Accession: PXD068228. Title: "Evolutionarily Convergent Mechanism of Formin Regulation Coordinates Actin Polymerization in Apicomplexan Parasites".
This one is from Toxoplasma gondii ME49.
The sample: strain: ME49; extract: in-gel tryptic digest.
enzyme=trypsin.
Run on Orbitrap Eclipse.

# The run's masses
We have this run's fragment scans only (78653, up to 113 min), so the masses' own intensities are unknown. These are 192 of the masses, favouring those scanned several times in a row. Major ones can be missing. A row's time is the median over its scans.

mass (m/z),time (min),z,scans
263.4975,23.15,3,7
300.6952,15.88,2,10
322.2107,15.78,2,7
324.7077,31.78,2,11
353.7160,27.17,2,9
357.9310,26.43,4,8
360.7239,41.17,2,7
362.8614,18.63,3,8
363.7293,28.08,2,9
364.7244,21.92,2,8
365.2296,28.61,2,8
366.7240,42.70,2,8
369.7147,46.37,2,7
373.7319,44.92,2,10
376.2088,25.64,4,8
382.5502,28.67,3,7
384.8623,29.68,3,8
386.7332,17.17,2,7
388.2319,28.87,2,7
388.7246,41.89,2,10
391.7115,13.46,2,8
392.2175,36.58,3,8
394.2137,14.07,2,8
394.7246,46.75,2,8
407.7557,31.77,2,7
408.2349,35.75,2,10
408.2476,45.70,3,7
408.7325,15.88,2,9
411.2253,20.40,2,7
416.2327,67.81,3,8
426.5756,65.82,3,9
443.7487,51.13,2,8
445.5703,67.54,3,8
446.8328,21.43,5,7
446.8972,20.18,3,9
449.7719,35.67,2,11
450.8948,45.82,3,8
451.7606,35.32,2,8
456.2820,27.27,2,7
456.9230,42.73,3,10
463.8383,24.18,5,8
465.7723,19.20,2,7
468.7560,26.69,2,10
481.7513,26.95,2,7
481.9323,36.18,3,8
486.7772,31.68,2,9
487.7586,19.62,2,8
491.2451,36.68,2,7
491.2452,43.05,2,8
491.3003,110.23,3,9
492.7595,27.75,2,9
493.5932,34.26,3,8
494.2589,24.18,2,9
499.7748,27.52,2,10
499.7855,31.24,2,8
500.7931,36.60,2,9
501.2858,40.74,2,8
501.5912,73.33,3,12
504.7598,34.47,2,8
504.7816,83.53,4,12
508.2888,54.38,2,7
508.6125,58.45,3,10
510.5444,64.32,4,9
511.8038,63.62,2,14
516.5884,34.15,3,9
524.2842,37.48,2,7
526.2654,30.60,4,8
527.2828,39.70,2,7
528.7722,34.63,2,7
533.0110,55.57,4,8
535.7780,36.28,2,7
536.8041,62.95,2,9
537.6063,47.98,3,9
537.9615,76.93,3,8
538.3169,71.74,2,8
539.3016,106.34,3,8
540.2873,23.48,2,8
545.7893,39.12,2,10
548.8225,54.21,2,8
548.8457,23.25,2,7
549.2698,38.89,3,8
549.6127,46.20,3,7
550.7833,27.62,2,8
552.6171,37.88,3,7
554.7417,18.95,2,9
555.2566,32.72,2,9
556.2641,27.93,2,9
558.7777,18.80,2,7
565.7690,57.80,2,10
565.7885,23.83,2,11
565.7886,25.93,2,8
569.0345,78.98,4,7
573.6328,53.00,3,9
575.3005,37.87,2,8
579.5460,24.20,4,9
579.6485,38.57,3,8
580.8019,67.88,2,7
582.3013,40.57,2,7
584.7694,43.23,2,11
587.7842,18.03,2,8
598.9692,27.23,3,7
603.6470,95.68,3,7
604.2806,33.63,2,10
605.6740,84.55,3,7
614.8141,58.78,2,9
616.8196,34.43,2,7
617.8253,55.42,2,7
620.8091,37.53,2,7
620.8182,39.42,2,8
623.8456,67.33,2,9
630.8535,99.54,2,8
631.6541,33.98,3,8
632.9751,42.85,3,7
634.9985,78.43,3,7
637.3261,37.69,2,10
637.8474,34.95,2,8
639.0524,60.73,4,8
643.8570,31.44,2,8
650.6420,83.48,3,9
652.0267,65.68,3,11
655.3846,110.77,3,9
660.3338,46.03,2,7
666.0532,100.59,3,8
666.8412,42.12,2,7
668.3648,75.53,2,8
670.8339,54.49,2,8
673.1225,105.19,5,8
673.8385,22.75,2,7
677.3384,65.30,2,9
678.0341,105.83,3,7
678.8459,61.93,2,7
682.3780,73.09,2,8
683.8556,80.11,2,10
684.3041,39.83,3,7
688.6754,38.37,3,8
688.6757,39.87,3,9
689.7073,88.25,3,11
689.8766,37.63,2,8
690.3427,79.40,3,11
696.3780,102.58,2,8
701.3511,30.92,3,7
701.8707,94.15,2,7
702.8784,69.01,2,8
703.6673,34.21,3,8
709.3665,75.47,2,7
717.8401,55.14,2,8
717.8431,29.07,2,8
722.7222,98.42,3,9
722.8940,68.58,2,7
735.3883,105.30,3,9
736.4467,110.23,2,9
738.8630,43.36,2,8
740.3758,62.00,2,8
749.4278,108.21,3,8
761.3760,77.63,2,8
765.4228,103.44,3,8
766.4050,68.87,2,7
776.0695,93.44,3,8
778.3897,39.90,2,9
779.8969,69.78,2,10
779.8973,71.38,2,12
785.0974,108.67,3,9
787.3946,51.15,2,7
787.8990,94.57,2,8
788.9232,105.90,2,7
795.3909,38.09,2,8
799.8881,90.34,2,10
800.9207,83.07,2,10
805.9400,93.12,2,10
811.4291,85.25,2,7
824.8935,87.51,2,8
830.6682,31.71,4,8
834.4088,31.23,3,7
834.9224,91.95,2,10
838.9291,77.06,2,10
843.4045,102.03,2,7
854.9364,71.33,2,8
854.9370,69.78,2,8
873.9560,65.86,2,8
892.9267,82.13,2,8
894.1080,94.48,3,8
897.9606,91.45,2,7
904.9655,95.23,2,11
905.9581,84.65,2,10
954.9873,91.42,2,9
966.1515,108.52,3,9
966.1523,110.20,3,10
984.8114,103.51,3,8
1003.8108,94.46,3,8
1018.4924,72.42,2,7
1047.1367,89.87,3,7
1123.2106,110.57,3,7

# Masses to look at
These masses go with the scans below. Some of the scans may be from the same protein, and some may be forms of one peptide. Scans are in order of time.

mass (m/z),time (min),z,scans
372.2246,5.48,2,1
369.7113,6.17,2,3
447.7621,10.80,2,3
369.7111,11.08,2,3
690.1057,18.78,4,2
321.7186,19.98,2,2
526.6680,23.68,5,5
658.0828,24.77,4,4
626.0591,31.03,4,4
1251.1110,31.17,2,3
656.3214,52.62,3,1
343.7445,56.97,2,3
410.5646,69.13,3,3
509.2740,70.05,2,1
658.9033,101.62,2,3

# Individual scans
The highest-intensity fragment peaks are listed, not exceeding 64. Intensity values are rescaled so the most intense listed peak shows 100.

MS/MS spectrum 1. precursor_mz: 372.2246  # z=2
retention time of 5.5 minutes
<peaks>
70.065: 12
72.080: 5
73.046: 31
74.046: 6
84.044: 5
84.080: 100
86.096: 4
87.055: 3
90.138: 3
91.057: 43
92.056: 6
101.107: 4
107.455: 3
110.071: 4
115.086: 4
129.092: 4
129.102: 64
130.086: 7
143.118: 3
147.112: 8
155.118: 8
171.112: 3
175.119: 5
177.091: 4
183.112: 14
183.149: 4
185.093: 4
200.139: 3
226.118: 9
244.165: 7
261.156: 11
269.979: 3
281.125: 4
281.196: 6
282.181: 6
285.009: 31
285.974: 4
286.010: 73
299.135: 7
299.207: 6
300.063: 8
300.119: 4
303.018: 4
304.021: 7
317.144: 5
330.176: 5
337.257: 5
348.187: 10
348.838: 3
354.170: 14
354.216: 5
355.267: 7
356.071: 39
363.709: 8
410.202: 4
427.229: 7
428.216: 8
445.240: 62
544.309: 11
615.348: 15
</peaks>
Proposed sequence: KAVPSNK
Estimated confidence: confident
Source protein: Uncharacterized protein (TGME49_315610, A0A125YNL3)
Fragment matches:
<peaks>
70.065: 12 immonium P
72.080: 5 immonium V
73.046: 31 ?
74.046: 6 ?
84.044: 5 ?
84.080: 100 immonium K-NH3
86.096: 4 ?
87.055: 3 immonium N
90.138: 3 ?
91.057: 43 ?
92.056: 6 ?
101.107: 4 a1
107.455: 3 ?
110.071: 4 ?
115.086: 4 ?
129.092: 4 ?
129.102: 64 y1-H2O
130.086: 7 y1-NH3
143.118: 3 ?
147.112: 8 y1
155.118: 8 ?
171.112: 3 ?
175.119: 5 ?
177.091: 4 ?
183.112: 14 b2-NH3
183.149: 4 ?
185.093: 4 ?
200.139: 3 b2
226.118: 9 ?
244.165: 7 ?
261.156: 11 y2
269.979: 3 ?
281.125: 4 internal PSN-H2O
281.196: 6 b3-H2O
282.181: 6 b3-NH3
285.009: 31 ?
285.974: 4 ?
286.010: 73 ?
299.135: 7 internal PSN
299.207: 6 b3
300.063: 8 ?
300.119: 4 ?
303.018: 4 ?
304.021: 7 ?
317.144: 5 ?
330.176: 5 y3-H2O
337.257: 5 ?
348.187: 10 y3
348.838: 3 ?
354.170: 14 ?
354.216: 5 ?
355.267: 7 ?
356.071: 39 ?
363.709: 8 p-NH3 2+
410.202: 4 ?
427.229: 7 y4-H2O
428.216: 8 y4-NH3
445.240: 62 y4
544.309: 11 y5
615.348: 15 y6
</peaks>

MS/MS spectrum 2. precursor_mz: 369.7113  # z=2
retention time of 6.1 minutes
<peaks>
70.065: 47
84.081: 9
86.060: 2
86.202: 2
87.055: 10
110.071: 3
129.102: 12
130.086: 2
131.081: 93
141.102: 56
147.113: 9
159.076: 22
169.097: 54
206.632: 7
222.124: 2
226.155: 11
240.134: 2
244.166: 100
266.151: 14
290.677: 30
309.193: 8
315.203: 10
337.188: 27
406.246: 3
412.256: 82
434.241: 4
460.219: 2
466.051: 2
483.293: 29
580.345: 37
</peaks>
Proposed sequence: SAPAPAPK
Estimated confidence: confident
Source protein: Uncharacterized protein (TGME49_315610, A0A125YNL3)
Fragment matches:
<peaks>
70.065: 47 immonium P
84.081: 9 immonium K-NH3
86.060: 2 ?
86.202: 2 ?
87.055: 10 ?
110.071: 3 ?
129.102: 12 y1-H2O
130.086: 2 y1-NH3
131.081: 93 a2
141.102: 56 internal AP-CO
147.113: 9 y1
159.076: 22 b2
169.097: 54 internal AP
206.632: 7 y4 2+
222.124: 2 ?
226.155: 11 y2-H2O
240.134: 2 internal APA
244.166: 100 y2
266.151: 14 internal PAP
290.677: 30 y6 2+
309.193: 8 ?
315.203: 10 y3
337.188: 27 internal APAP
406.246: 3 ?
412.256: 82 y4
434.241: 4 internal PAPAP
460.219: 2 ?
466.051: 2 ?
483.293: 29 y5
580.345: 37 y6
</peaks>

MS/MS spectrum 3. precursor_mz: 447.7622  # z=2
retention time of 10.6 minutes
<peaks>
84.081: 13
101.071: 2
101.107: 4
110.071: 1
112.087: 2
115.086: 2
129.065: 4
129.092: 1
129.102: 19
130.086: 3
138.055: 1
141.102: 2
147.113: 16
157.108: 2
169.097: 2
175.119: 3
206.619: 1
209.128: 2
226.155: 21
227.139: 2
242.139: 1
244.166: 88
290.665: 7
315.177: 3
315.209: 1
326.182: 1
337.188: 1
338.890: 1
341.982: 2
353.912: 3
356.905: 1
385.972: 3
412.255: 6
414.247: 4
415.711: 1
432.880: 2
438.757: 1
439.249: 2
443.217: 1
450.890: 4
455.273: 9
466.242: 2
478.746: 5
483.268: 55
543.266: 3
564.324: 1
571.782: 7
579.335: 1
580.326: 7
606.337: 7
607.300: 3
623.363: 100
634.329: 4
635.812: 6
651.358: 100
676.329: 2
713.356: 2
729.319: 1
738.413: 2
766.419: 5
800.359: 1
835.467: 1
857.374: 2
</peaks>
Relative to scan 2, this peptide measures about 156.10 Da heavier. The peaks in common include that scan's y1, y2 and y4. Moved by the same mass: scan 2's b2 to 315.177 (b3 here).
Proposed sequence: RSAPAPAPK
Estimated confidence: confident
Source protein: Uncharacterized protein (TGME49_315610, A0A125YNL3)
Fragment matches:
<peaks>
84.081: 13 immonium K-NH3
101.071: 2 ?
101.107: 4 immonium K
110.071: 1 ?
112.087: 2 immonium R-NH3
115.086: 2 ?
129.065: 4 ?
129.092: 1 ?
129.102: 19 y1-H2O
130.086: 3 y1-NH3
138.055: 1 ?
141.102: 2 internal AP-CO
147.113: 16 y1
157.108: 2 ?
169.097: 2 internal AP
175.119: 3 ?
206.619: 1 b4 2+
209.128: 2 ?
226.155: 21 y2-H2O
227.139: 2 y2-NH3
242.139: 1 b5 2+
244.166: 88 y2
290.665: 7 b6 2+
315.177: 3 b3
315.209: 1 ?
326.182: 1 b7 2+
337.188: 1 internal APAP
338.890: 1 ?
341.982: 2 ?
353.912: 3 ?
356.905: 1 ?
385.972: 3 ?
412.255: 6 y4
414.247: 4 ?
415.711: 1 ?
432.880: 2 ?
438.757: 1 p-H2O 2+
439.249: 2 p-NH3 2+
443.217: 1 ?
450.890: 4 ?
455.273: 9 a5
466.242: 2 b5-NH3
478.746: 5 ?
483.268: 55 b5
543.266: 3 ?
564.324: 1 ?
571.782: 7 ?
579.335: 1 ?
580.326: 7 b6
606.337: 7 ?
607.300: 3 ?
623.363: 100 a7
634.329: 4 b7-NH3
635.812: 6 ?
651.358: 100 b7
676.329: 2 ?
713.356: 2 ?
729.319: 1 ?
738.413: 2 y8
766.419: 5 ?
800.359: 1 ?
835.467: 1 ?
857.374: 2 ?
</peaks>

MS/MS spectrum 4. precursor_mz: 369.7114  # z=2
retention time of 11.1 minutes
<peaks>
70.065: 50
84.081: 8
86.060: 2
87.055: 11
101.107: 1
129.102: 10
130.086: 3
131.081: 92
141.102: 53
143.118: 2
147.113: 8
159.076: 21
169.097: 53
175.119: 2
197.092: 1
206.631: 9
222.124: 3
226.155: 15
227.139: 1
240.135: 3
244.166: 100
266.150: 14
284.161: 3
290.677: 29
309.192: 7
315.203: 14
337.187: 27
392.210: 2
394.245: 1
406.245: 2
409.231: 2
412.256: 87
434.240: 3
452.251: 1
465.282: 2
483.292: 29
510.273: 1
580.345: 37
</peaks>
Same precursor as scan 2, but 5 min later. Recurring here: scan 2's y1, y2, y3, y4, y4 2+, y5, y6 and y6 2+.
Proposed sequence: SAPAPAPK
Estimated confidence: confident
Source protein: Uncharacterized protein (TGME49_315610, A0A125YNL3)
Fragment matches:
<peaks>
70.065: 50 immonium P
84.081: 8 immonium K-NH3
86.060: 2 ?
87.055: 11 ?
101.107: 1 immonium K
129.102: 10 y1-H2O
130.086: 3 y1-NH3
131.081: 92 a2
141.102: 53 internal AP-CO
143.118: 2 ?
147.113: 8 y1
159.076: 21 b2
169.097: 53 internal AP
175.119: 2 ?
197.092: 1 ?
206.631: 9 y4 2+
222.124: 3 ?
226.155: 15 y2-H2O
227.139: 1 y2-NH3
240.135: 3 internal APA
244.166: 100 y2
266.150: 14 internal PAP
284.161: 3 ?
290.677: 29 y6 2+
309.192: 7 ?
315.203: 14 y3
337.187: 27 internal APAP
392.210: 2 ?
394.245: 1 y4-H2O
406.245: 2 ?
409.231: 2 ?
412.256: 87 y4
434.240: 3 internal PAPAP
452.251: 1 ?
465.282: 2 ?
483.292: 29 y5
510.273: 1 ?
580.345: 37 y6
</peaks>

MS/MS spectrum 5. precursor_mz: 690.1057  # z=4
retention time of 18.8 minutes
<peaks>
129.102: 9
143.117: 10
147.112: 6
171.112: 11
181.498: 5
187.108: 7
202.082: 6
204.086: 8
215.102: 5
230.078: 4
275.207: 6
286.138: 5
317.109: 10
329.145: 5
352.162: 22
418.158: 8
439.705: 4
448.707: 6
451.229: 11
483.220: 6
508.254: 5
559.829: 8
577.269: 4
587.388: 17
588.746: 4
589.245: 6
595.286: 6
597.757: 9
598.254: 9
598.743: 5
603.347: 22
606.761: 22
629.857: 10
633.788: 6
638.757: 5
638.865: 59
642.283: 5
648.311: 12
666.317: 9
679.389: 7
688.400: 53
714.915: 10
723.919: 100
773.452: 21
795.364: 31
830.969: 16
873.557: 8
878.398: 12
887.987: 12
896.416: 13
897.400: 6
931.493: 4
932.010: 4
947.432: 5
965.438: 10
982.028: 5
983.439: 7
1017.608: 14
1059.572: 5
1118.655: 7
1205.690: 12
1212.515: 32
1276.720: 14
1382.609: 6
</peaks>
Proposed sequence: DVHVGSAETSNDVAVASTGSGTKPSKKK
Estimated confidence: confident
Source protein: Uncharacterized protein (TGME49_315610, A0A125YNL3)
Fragment matches:
<peaks>
129.102: 9 y1-H2O
143.117: 10 internal VA-CO
147.112: 6 y1
171.112: 11 internal VA
181.498: 5 ?
187.108: 7 a2
202.082: 6 internal SN
204.086: 8 ?
215.102: 5 b2
230.078: 4 internal ND
275.207: 6 y2
286.138: 5 internal DVA
317.109: 10 internal SND
329.145: 5 internal NDV
352.162: 22 b3
418.158: 8 internal TSND
439.705: 4 b9-H2O 2+
448.707: 6 b9 2+
451.229: 11 b4
483.220: 6 b10-H2O 2+
508.254: 5 b5
559.829: 8 y11 2+
577.269: 4 b6-H2O
587.388: 17 y5
588.746: 4 ?
589.245: 6 ?
595.286: 6 b6
597.757: 9 b12-H2O 2+
598.254: 9 b12-NH3 2+
598.743: 5 ?
603.347: 22 y12 2+
606.761: 22 b12 2+
629.857: 10 y13-H2O 2+
633.788: 6 ?
638.757: 5 ?
638.865: 59 y13 2+
642.283: 5 ?
648.311: 12 b7-H2O
666.317: 9 b7
679.389: 7 y14-H2O 2+
688.400: 53 y14 2+
714.915: 10 y15-H2O 2+
723.919: 100 y15 2+
773.452: 21 y16 2+
795.364: 31 b8
830.969: 16 y17 2+
873.557: 8 y8
878.398: 12 b9-H2O
887.987: 12 y18 2+
896.416: 13 b9
897.400: 6 ?
931.493: 4 y19 2+
932.010: 4 ?
947.432: 5 ?
965.438: 10 b10-H2O
982.028: 5 y20 2+
983.439: 7 b10
1017.608: 14 y10
1059.572: 5 ?
1118.655: 7 y11
1205.690: 12 y12
1212.515: 32 b12
1276.720: 14 y13
1382.609: 6 b14
</peaks>

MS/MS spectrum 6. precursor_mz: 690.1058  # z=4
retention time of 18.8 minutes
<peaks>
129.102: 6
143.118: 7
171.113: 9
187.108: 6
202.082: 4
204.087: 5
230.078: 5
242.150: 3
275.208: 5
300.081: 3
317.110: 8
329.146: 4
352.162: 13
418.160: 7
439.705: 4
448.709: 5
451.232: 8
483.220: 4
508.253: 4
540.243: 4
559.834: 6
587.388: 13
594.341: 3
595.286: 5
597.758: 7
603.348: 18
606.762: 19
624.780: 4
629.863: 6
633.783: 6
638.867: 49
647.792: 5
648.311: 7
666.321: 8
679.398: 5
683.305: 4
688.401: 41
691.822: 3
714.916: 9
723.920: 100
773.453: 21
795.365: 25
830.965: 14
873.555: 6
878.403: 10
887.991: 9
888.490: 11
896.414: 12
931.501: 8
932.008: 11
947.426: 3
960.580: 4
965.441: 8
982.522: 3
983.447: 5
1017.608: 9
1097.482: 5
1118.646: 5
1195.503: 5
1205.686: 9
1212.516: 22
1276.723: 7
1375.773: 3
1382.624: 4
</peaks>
The same precursor as scan 5 and at about the same time. Recurring here: scan 5's y13, y13 2+, y14 2+, y15 2+, y16 2+, y17 2+, y18 2+ and y19 2+.
Proposed sequence: DVHVGSAETSNDVAVASTGSGTKPSKKK
Estimated confidence: confident
Source protein: Uncharacterized protein (TGME49_315610, A0A125YNL3)
Fragment matches:
<peaks>
129.102: 6 y1-H2O
143.118: 7 internal VA-CO
171.113: 9 internal VA
187.108: 6 a2
202.082: 4 internal SN
204.087: 5 ?
230.078: 5 internal ND
242.150: 3 internal AVA
275.208: 5 y2
300.081: 3 ?
317.110: 8 internal SND
329.146: 4 internal NDV
352.162: 13 b3
418.160: 7 internal TSND
439.705: 4 b9-H2O 2+
448.709: 5 b9 2+
451.232: 8 b4
483.220: 4 b10-H2O 2+
508.253: 4 b5
540.243: 4 b11-H2O 2+
559.834: 6 y11 2+
587.388: 13 y5
594.341: 3 y12-H2O 2+
595.286: 5 b6
597.758: 7 b12-H2O 2+
603.348: 18 y12 2+
606.762: 19 b12 2+
624.780: 4 ?
629.863: 6 y13-H2O 2+
633.783: 6 ?
638.867: 49 y13 2+
647.792: 5 ?
648.311: 7 b7-H2O
666.321: 8 b7
679.398: 5 y14-H2O 2+
683.305: 4 b14-NH3 2+
688.401: 41 y14 2+
691.822: 3 ?
714.916: 9 y15-H2O 2+
723.920: 100 y15 2+
773.453: 21 y16 2+
795.365: 25 b8
830.965: 14 y17 2+
873.555: 6 y8
878.403: 10 b9-H2O
887.991: 9 y18 2+
888.490: 11 y18 2+ iso1
896.414: 12 b9
931.501: 8 y19 2+
932.008: 11 y19 2+ iso1
947.426: 3 ?
960.580: 4 y9
965.441: 8 b10-H2O
982.522: 3 ?
983.447: 5 b10
1017.608: 9 y10
1097.482: 5 b11
1118.646: 5 y11
1195.503: 5 ?
1205.686: 9 y12
1212.516: 22 b12
1276.723: 7 y13
1375.773: 3 ?
1382.624: 4 b14
</peaks>

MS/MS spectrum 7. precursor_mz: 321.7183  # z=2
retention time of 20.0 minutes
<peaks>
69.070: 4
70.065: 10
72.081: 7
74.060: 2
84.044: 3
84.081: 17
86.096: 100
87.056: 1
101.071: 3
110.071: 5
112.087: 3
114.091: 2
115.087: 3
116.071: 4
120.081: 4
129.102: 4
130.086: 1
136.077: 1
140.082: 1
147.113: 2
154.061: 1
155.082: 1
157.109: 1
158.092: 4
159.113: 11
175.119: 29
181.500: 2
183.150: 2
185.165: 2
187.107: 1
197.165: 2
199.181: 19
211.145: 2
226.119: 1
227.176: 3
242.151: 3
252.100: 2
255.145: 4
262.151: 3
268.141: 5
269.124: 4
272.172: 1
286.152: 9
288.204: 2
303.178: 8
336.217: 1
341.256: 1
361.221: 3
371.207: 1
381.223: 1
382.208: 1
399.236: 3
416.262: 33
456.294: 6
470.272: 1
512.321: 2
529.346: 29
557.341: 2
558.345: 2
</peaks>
Proposed sequence: unknown

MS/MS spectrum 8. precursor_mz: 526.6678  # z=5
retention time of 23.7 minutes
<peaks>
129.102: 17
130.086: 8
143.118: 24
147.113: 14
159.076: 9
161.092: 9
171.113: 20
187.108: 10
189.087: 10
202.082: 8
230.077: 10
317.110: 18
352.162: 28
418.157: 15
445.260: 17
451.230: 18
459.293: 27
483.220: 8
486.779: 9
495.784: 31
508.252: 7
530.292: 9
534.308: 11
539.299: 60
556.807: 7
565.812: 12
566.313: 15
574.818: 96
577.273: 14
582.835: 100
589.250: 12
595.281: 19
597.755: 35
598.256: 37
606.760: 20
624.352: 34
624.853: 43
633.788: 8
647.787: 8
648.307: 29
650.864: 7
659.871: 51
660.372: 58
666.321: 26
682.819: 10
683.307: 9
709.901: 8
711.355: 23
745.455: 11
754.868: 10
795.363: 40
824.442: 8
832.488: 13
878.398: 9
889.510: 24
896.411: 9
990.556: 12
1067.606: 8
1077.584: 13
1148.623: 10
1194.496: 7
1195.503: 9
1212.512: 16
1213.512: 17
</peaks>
Against scan 5, the neutral mass is about 128.09 Da lighter. Recurring here: scan 5's b5, b6, b7, b8, b9, b12, b12 2+ and y1. Moved by the same mass, divided by the ion's charge: scan 5's y5 to 459.293 (y4 here), y8 to 745.455 (y7 here), y10 to 889.510 (y9 here), y11 to 990.556 (y10 here), y11 2+ to 495.784 (y10 2+ here).
Proposed sequence: DVHVGSAETSNDVAVASTGSGTKPSKK
Estimated confidence: confident
Source protein: Uncharacterized protein (TGME49_315610, A0A125YNL3)
Fragment matches:
<peaks>
129.102: 17 y1-H2O
130.086: 8 y1-NH3
143.118: 24 internal VA-CO
147.113: 14 y1
159.076: 9 internal SA
161.092: 9 internal TS-CO
171.113: 20 internal VA
187.108: 10 a2
189.087: 10 internal TS
202.082: 8 internal SN
230.077: 10 internal ND
317.110: 18 internal SND
352.162: 28 b3
418.157: 15 internal TSND
445.260: 17 y9 2+
451.230: 18 b4
459.293: 27 y4
483.220: 8 b10-H2O 2+
486.779: 9 y10-H2O 2+
495.784: 31 y10 2+
508.252: 7 b5
530.292: 9 y11-H2O 2+
534.308: 11 ?
539.299: 60 y11 2+
556.807: 7 ?
565.812: 12 y12-H2O 2+
566.313: 15 y12-H2O 2+ iso1
574.818: 96 y12 2+
577.273: 14 b6-H2O
582.835: 100 ?
589.250: 12 ?
595.281: 19 b6
597.755: 35 b12-H2O 2+
598.256: 37 b12-H2O 2+ iso1
606.760: 20 b12 2+
624.352: 34 y13 2+
624.853: 43 y13 2+ iso1
633.788: 8 ?
647.787: 8 b13-NH3 2+
648.307: 29 b7-H2O
650.864: 7 y14-H2O 2+
659.871: 51 y14 2+
660.372: 58 y14 2+ iso1
666.321: 26 b7
682.819: 10 ?
683.307: 9 ?
709.901: 8 ?
711.355: 23 ?
745.455: 11 y7
754.868: 10 ?
795.363: 40 b8
824.442: 8 ?
832.488: 13 y8
878.398: 9 b9-H2O
889.510: 24 y9
896.411: 9 b9
990.556: 12 y10
1067.606: 8 ?
1077.584: 13 y11
1148.623: 10 y12
1194.496: 7 b12-H2O
1195.503: 9 b12-H2O iso1
1212.512: 16 b12
1213.512: 17 b12 iso1
</peaks>

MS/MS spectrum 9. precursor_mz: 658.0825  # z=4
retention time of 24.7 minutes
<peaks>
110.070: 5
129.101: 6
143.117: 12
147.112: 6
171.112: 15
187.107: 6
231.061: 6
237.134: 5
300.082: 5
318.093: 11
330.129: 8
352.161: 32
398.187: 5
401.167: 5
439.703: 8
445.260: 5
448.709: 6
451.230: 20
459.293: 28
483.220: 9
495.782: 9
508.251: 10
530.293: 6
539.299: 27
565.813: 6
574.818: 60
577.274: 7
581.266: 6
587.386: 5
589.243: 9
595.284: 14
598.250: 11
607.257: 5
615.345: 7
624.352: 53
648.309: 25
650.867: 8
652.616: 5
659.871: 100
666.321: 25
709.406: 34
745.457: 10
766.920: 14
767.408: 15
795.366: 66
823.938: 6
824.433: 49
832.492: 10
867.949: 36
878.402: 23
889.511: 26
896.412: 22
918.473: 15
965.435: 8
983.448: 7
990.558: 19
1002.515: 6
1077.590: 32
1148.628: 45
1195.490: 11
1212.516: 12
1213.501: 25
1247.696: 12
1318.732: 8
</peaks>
The same neutral mass as scan 8, in a different charge state. The peaks in common include scan 8's y10, y10 2+, y11, y11 2+, y12, y12 2+, y13 2+ and y14 2+.
Proposed sequence: DVHVGSAETSNDVAVASTGSGTKPSKK
Estimated confidence: confident
Source protein: Uncharacterized protein (TGME49_315610, A0A125YNL3)
Fragment matches:
<peaks>
110.070: 5 immonium H
129.101: 6 y1-H2O
143.117: 12 internal VA-CO
147.112: 6 y1
171.112: 15 internal VA
187.107: 6 a2
231.061: 6 ?
237.134: 5 internal VH
300.082: 5 ?
318.093: 11 ?
330.129: 8 ?
352.161: 32 b3
398.187: 5 b8 2+
401.167: 5 ?
439.703: 8 b9-H2O 2+
445.260: 5 y9 2+
448.709: 6 b9 2+
451.230: 20 b4
459.293: 28 y4
483.220: 9 b10-H2O 2+
495.782: 9 y10 2+
508.251: 10 b5
530.293: 6 y11-H2O 2+
539.299: 27 y11 2+
565.813: 6 y12-H2O 2+
574.818: 60 y12 2+
577.274: 7 b6-H2O
581.266: 6 ?
587.386: 5 y5
589.243: 9 ?
595.284: 14 b6
598.250: 11 b12-NH3 2+
607.257: 5 ?
615.345: 7 y13-H2O 2+
624.352: 53 y13 2+
648.309: 25 b7-H2O
650.867: 8 y14-H2O 2+
652.616: 5 ?
659.871: 100 y14 2+
666.321: 25 b7
709.406: 34 y15 2+
745.457: 10 y7
766.920: 14 y16 2+
767.408: 15 ?
795.366: 66 b8
823.938: 6 y17 2+
824.433: 49 ?
832.492: 10 y8
867.949: 36 ?
878.402: 23 b9-H2O
889.511: 26 y9
896.412: 22 b9
918.473: 15 ?
965.435: 8 b10-H2O
983.448: 7 b10
990.558: 19 y10
1002.515: 6 ?
1077.590: 32 y11
1148.628: 45 y12
1195.490: 11 b12-NH3
1212.516: 12 b12
1213.501: 25 ?
1247.696: 12 y13
1318.732: 8 y14
</peaks>

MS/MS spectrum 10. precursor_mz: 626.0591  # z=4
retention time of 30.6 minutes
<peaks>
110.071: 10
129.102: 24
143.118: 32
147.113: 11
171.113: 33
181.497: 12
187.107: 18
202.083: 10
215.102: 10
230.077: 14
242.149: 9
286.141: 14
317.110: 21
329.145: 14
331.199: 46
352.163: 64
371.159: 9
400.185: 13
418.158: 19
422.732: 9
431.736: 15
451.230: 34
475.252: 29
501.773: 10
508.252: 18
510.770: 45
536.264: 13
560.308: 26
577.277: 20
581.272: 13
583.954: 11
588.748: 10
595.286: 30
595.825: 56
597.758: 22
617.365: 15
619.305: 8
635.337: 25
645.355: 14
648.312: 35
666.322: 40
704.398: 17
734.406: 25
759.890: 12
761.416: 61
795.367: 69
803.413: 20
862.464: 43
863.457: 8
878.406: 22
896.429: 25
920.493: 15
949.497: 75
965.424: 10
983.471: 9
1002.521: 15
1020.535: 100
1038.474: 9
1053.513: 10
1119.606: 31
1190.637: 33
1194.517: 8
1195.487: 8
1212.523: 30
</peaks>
Compared with scan 9, the neutral mass is about 128.09 Da lighter. Recurring here: scan 9's b3, b4, b5, b6, b7, b8, b12 and y1. Shifted by that mass: scan 9's y4 to 331.199 (y3 here), y7 to 617.365 (y6 here), y8 to 704.398 (y7 here), y9 to 761.416 (y8 here), y10 to 862.464 (y9 here).
Proposed sequence: DVHVGSAETSNDVAVASTGSGTKPSK
Estimated confidence: confident
Source protein: Uncharacterized protein (TGME49_315610, A0A125YNL3)
Fragment matches:
<peaks>
110.071: 10 immonium H
129.102: 24 y1-H2O
143.118: 32 internal VA-CO
147.113: 11 y1
171.113: 33 internal VA
181.497: 12 ?
187.107: 18 a2
202.083: 10 internal SN
215.102: 10 b2
230.077: 14 internal ND
242.149: 9 internal AVA
286.141: 14 internal DVA
317.110: 21 internal SND
329.145: 14 internal NDV
331.199: 46 y3
352.163: 64 b3
371.159: 9 ?
400.185: 13 internal NDVA
418.158: 19 internal TSND
422.732: 9 y9-H2O 2+
431.736: 15 y9 2+
451.230: 34 b4
475.252: 29 y10 2+
501.773: 10 ?
508.252: 18 b5
510.770: 45 y11 2+
536.264: 13 ?
560.308: 26 y12 2+
577.277: 20 b6-H2O
581.272: 13 ?
583.954: 11 ?
588.748: 10 ?
595.286: 30 b6
595.825: 56 y13 2+
597.758: 22 b12-H2O 2+
617.365: 15 y6
619.305: 8 ?
635.337: 25 ?
645.355: 14 y14 2+
648.312: 35 b7-H2O
666.322: 40 b7
704.398: 17 y7
734.406: 25 ?
759.890: 12 y16 2+
761.416: 61 y8
795.367: 69 b8
803.413: 20 y17 2+
862.464: 43 y9
863.457: 8 ?
878.406: 22 b9-H2O
896.429: 25 ?
920.493: 15 ?
949.497: 75 y10
965.424: 10 ?
983.471: 9 ?
1002.521: 15 y11-H2O
1020.535: 100 y11
1038.474: 9 ?
1053.513: 10 ?
1119.606: 31 y12
1190.637: 33 y13
1194.517: 8 b12-H2O
1195.487: 8 b12-NH3
1212.523: 30 b12
</peaks>

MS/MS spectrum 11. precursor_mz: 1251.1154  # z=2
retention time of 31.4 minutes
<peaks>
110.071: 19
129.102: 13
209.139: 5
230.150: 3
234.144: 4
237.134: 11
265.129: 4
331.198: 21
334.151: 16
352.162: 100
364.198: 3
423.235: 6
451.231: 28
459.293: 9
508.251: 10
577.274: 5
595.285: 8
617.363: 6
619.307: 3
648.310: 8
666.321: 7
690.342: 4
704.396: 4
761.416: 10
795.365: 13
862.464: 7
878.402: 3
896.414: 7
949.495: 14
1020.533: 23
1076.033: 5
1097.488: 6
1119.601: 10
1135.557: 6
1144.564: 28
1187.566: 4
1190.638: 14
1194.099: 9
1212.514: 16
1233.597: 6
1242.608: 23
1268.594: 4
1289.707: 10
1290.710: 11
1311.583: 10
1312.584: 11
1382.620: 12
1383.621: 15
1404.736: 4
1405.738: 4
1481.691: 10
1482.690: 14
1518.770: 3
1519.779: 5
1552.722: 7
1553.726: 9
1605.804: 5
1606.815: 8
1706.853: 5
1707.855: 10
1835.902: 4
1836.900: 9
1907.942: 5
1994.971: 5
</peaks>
The same neutral mass as scan 10, at another charge. Shared peaks include that scan's y6, y7, y8, y9, y10, y11, y12 and y13.
Proposed sequence: DVHVGSAETSNDVAVASTGSGTKPSK
Estimated confidence: confident
Source protein: Uncharacterized protein (TGME49_315610, A0A125YNL3)
Fragment matches:
<peaks>
110.071: 19 immonium H
129.102: 13 y1-H2O
209.139: 5 internal VH-CO
230.150: 3 internal TK
234.144: 4 y2
237.134: 11 internal VH
265.129: 4 ?
331.198: 21 y3
334.151: 16 b3-H2O
352.162: 100 b3
364.198: 3 ?
423.235: 6 a4
451.231: 28 b4
459.293: 9 y4
508.251: 10 b5
577.274: 5 b6-H2O
595.285: 8 b6
617.363: 6 y6
619.307: 3 ?
648.310: 8 b7-H2O
666.321: 7 b7
690.342: 4 ?
704.396: 4 y7
761.416: 10 y8
795.365: 13 b8
862.464: 7 y9
878.402: 3 b9-H2O
896.414: 7 b9
949.495: 14 y10
1020.533: 23 y11
1076.033: 5 ?
1097.488: 6 b11
1119.601: 10 y12
1135.557: 6 y24-NH3 2+
1144.564: 28 ?
1187.566: 4 ?
1190.638: 14 y13
1194.099: 9 ?
1212.514: 16 b12
1233.597: 6 ?
1242.608: 23 p-NH3 2+
1268.594: 4 ?
1289.707: 10 y14
1290.710: 11 y14 iso1
1311.583: 10 b13
1312.584: 11 b13 iso1
1382.620: 12 b14
1383.621: 15 b14 iso1
1404.736: 4 y15
1405.738: 4 y15 iso1
1481.691: 10 b15
1482.690: 14 b15 iso1
1518.770: 3 y16
1519.779: 5 y16 iso1
1552.722: 7 b16
1553.726: 9 b16 iso1
1605.804: 5 y17
1606.815: 8 y17 iso1
1706.853: 5 y18
1707.855: 10 y18 iso1
1835.902: 4 y19
1836.900: 9 ?
1907.942: 5 ?
1994.971: 5 ?
</peaks>

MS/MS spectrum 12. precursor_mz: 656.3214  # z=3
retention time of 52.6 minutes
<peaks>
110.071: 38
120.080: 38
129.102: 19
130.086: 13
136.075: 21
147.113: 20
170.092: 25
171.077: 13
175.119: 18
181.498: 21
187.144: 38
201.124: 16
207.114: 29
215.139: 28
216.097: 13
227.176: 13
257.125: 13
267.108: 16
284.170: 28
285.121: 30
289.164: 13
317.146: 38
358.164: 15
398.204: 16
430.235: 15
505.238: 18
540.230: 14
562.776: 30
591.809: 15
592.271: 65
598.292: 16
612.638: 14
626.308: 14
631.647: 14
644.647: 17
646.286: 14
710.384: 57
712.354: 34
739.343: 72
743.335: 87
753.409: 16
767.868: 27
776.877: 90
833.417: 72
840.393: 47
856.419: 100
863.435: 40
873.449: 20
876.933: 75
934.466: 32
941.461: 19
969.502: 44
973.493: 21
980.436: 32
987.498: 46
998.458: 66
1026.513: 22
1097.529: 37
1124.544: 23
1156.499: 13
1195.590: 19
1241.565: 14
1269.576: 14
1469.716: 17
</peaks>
Proposed sequence: ARQEEELLGTTFSSENR
Estimated confidence: confident
Source protein: U3 snoRNP, related protein (TGME49_292190, S8F3R9)
Fragment matches:
<peaks>
110.071: 38 ?
120.080: 38 immonium F
129.102: 19 ?
130.086: 13 ?
136.075: 21 ?
147.113: 20 ?
170.092: 25 b3-NH3 2+
171.077: 13 ?
175.119: 18 y1
181.498: 21 ?
187.144: 38 ?
201.124: 16 ?
207.114: 29 ?
215.139: 28 ?
216.097: 13 ?
227.176: 13 ?
257.125: 13 ?
267.108: 16 ?
284.170: 28 ?
285.121: 30 ?
289.164: 13 y2
317.146: 38 ?
358.164: 15 ?
398.204: 16 ?
430.235: 15 ?
505.238: 18 y4
540.230: 14 ?
562.776: 30 ?
591.809: 15 ?
592.271: 65 y5
598.292: 16 ?
612.638: 14 ?
626.308: 14 ?
631.647: 14 ?
644.647: 17 ?
646.286: 14 ?
710.384: 57 ?
712.354: 34 ?
739.343: 72 y6
743.335: 87 b6
753.409: 16 ?
767.868: 27 ?
776.877: 90 ?
833.417: 72 ?
840.393: 47 y7
856.419: 100 b7
863.435: 40 ?
873.449: 20 ?
876.933: 75 ?
934.466: 32 ?
941.461: 19 ?
969.502: 44 b8
973.493: 21 ?
980.436: 32 y9-H2O
987.498: 46 ?
998.458: 66 y9
1026.513: 22 b9
1097.529: 37 ?
1124.544: 23 ?
1156.499: 13 ?
1195.590: 19 ?
1241.565: 14 ?
1269.576: 14 ?
1469.716: 17 ?
</peaks>
Further peaks fit a co-eluting peptide: GGTSIEDIAHNYPESIHK, 3+, precursor 656.65. Ions: y1 147.113, b3 216.097, y2 284.170, y6 710.384, y7 873.449, y8 987.498, y10 1195.590

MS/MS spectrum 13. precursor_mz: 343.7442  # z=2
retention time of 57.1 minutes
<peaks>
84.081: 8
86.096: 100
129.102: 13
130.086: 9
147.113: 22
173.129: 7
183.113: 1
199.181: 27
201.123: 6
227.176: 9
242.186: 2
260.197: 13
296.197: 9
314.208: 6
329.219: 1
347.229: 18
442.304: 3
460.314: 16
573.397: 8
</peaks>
Proposed sequence: no reliable match

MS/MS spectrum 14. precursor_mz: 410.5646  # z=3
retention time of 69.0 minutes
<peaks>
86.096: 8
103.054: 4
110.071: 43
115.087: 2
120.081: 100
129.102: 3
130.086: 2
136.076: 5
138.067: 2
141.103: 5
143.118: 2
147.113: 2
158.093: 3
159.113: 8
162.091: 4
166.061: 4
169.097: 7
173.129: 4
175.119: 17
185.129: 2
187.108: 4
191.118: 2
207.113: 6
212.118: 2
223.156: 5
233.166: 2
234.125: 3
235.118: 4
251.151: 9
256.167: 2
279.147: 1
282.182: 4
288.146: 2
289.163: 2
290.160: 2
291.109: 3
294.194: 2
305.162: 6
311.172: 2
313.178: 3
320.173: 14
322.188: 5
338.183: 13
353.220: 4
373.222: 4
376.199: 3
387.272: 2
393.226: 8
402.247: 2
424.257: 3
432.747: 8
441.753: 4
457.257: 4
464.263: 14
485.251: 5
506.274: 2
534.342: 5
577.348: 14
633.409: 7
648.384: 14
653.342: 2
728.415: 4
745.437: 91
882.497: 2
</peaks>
Proposed sequence: FSLHPALAAFR
Estimated confidence: confident
Source protein: U3 snoRNP, related protein (TGME49_292190, S8F3R9)
Fragment matches:
<peaks>
86.096: 8 immonium L/I
103.054: 4 ?
110.071: 43 immonium H
115.087: 2 ?
120.081: 100 immonium F
129.102: 3 ?
130.086: 2 ?
136.076: 5 ?
138.067: 2 ?
141.103: 5 internal PA-CO
143.118: 2 ?
147.113: 2 ?
158.093: 3 y1-NH3
159.113: 8 ?
162.091: 4 ?
166.061: 4 ?
169.097: 7 internal PA
173.129: 4 ?
175.119: 17 y1
185.129: 2 internal AL
187.108: 4 ?
191.118: 2 ?
207.113: 6 a2
212.118: 2 ?
223.156: 5 internal LH-CO
233.166: 2 ?
234.125: 3 b4-H2O 2+
235.118: 4 internal HP
251.151: 9 internal LH
256.167: 2 internal ALA
279.147: 1 ?
282.182: 4 internal PAL
288.146: 2 ?
289.163: 2 ?
290.160: 2 ?
291.109: 3 ?
294.194: 2 ?
305.162: 6 y2-NH3
311.172: 2 ?
313.178: 3 ?
320.173: 14 internal SLH-H2O
322.188: 5 y2
338.183: 13 internal SLH
353.220: 4 internal PALA
373.222: 4 y7 2+
376.199: 3 y3-NH3
387.272: 2 ?
393.226: 8 y3
402.247: 2 ?
424.257: 3 internal PALAA
432.747: 8 ?
441.753: 4 y8 2+
457.257: 4 a4
464.263: 14 y4
485.251: 5 b4
506.274: 2 ?
534.342: 5 ?
577.348: 14 y5
633.409: 7 ?
648.384: 14 y6
653.342: 2 b6
728.415: 4 y7-NH3
745.437: 91 y7
882.497: 2 y8
</peaks>

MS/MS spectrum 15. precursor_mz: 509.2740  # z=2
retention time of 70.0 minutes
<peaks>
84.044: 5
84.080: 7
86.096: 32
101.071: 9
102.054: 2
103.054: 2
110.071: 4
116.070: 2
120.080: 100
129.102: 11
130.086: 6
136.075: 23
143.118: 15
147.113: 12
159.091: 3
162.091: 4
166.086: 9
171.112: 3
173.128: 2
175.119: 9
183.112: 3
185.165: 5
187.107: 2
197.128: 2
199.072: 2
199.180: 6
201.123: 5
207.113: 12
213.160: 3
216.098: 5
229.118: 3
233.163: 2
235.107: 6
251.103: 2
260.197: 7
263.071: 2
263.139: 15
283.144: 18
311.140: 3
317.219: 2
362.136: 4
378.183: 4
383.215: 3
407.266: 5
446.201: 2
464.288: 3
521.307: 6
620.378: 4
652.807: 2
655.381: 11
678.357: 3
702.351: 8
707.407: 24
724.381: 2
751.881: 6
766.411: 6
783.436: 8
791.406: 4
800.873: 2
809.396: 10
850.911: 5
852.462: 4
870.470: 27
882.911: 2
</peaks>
Proposed sequence: FYSVGFGIK
Estimated confidence: confident
Source protein: U3 snoRNP, related protein (TGME49_292190, S8F3R9)
Fragment matches:
<peaks>
84.044: 5 ?
84.080: 7 immonium K-NH3
86.096: 32 immonium L/I
101.071: 9 ?
102.054: 2 ?
103.054: 2 ?
110.071: 4 ?
116.070: 2 ?
120.080: 100 immonium F
129.102: 11 y1-H2O
130.086: 6 y1-NH3
136.075: 23 immonium Y
143.118: 15 internal GI-CO
147.113: 12 y1
159.091: 3 ?
162.091: 4 ?
166.086: 9 ?
171.112: 3 internal GI
173.128: 2 ?
175.119: 9 ?
183.112: 3 ?
185.165: 5 ?
187.107: 2 internal SV
197.128: 2 ?
199.072: 2 ?
199.180: 6 ?
201.123: 5 ?
207.113: 12 ?
213.160: 3 ?
216.098: 5 ?
229.118: 3 ?
233.163: 2 ?
235.107: 6 ?
251.103: 2 internal YS
260.197: 7 y2
263.071: 2 ?
263.139: 15 ?
283.144: 18 a2
311.140: 3 b2
317.219: 2 y3
362.136: 4 ?
378.183: 4 ?
383.215: 3 ?
407.266: 5 ?
446.201: 2 ?
464.288: 3 y4
521.307: 6 y5
620.378: 4 y6
652.807: 2 ?
655.381: 11 ?
678.357: 3 ?
702.351: 8 ?
707.407: 24 y7
724.381: 2 ?
751.881: 6 ?
766.411: 6 ?
783.436: 8 ?
791.406: 4 ?
800.873: 2 ?
809.396: 10 ?
850.911: 5 ?
852.462: 4 y8-H2O
870.470: 27 y8
882.911: 2 ?
</peaks>

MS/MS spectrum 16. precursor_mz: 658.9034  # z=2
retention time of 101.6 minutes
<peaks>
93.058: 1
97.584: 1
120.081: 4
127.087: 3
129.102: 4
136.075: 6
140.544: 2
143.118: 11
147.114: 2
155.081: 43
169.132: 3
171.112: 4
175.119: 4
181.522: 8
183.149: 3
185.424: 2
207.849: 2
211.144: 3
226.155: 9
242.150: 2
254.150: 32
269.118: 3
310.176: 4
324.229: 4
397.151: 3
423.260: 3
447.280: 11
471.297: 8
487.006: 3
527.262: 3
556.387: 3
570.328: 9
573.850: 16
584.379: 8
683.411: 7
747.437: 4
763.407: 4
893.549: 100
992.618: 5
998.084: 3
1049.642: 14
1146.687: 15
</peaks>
Proposed sequence: AVPGVPLIFLYK
Estimated confidence: confident
Source protein: U3 snoRNP, related protein (TGME49_292190, S8F3R9)
Fragment matches:
<peaks>
93.058: 1 ?
97.584: 1 ?
120.081: 4 immonium F
127.087: 3 internal PG-CO
129.102: 4 y1-H2O
136.075: 6 immonium Y
140.544: 2 ?
143.118: 11 a2
147.114: 2 y1
155.081: 43 internal PG
169.132: 3 ?
171.112: 4 b2
175.119: 4 ?
181.522: 8 ?
183.149: 3 internal PL-CO
185.424: 2 ?
207.849: 2 ?
211.144: 3 internal PL
226.155: 9 ?
242.150: 2 ?
254.150: 32 internal VPG
269.118: 3 ?
310.176: 4 y2
324.229: 4 internal PLI
397.151: 3 ?
423.260: 3 y3
447.280: 11 y7 2+
471.297: 8 internal PLIF
487.006: 3 ?
527.262: 3 ?
556.387: 3 ?
570.328: 9 y4
573.850: 16 y10 2+
584.379: 8 internal PLIFL
683.411: 7 y5
747.437: 4 ?
763.407: 4 ?
893.549: 100 y7
992.618: 5 y8
998.084: 3 ?
1049.642: 14 y9
1146.687: 15 y10
</peaks>

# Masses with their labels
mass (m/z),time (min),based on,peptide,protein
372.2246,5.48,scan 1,KAVPSNK,Uncharacterized protein (A0A125YNL3)
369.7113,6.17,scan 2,SAPAPAPK,Uncharacterized protein (A0A125YNL3)
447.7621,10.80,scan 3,RSAPAPAPK,Uncharacterized protein (A0A125YNL3)
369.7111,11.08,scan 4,SAPAPAPK,Uncharacterized protein (A0A125YNL3)
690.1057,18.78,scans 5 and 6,DVHVGSAETSNDVAVASTGSGTKPSKKK,Uncharacterized protein (A0A125YNL3)
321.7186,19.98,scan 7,unlabelled,-
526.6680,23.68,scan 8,DVHVGSAETSNDVAVASTGSGTKPSKK,Uncharacterized protein (A0A125YNL3)
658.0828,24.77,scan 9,DVHVGSAETSNDVAVASTGSGTKPSKK,Uncharacterized protein (A0A125YNL3)
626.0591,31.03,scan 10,DVHVGSAETSNDVAVASTGSGTKPSK,Uncharacterized protein (A0A125YNL3)
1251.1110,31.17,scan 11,DVHVGSAETSNDVAVASTGSGTKPSK,Uncharacterized protein (A0A125YNL3)
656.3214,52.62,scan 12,ARQEEELLGTTFSSENR,"U3 snoRNP, related protein (S8F3R9)"
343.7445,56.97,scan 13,unlabelled,-
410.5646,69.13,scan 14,FSLHPALAAFR,"U3 snoRNP, related protein (S8F3R9)"
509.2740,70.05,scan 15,FYSVGFGIK,"U3 snoRNP, related protein (S8F3R9)"
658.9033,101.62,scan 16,AVPGVPLIFLYK,"U3 snoRNP, related protein (S8F3R9)"

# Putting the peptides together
- Scans 1, 2, 3, 4, 5, 6, 8, 9, 10 and 11: 6 peptides of Uncharacterized protein (TGME49_315610, A0A125YNL3). These scans cover residues 85-112, 121-129 and 138-144 of its 158 residues.
- Scans 12, 14, 15 and 16: 4 peptides of U3 snoRNP, related protein (TGME49_292190, S8F3R9). These scans cover residues 146-154, 289-316 and 378-389 of its 508 residues.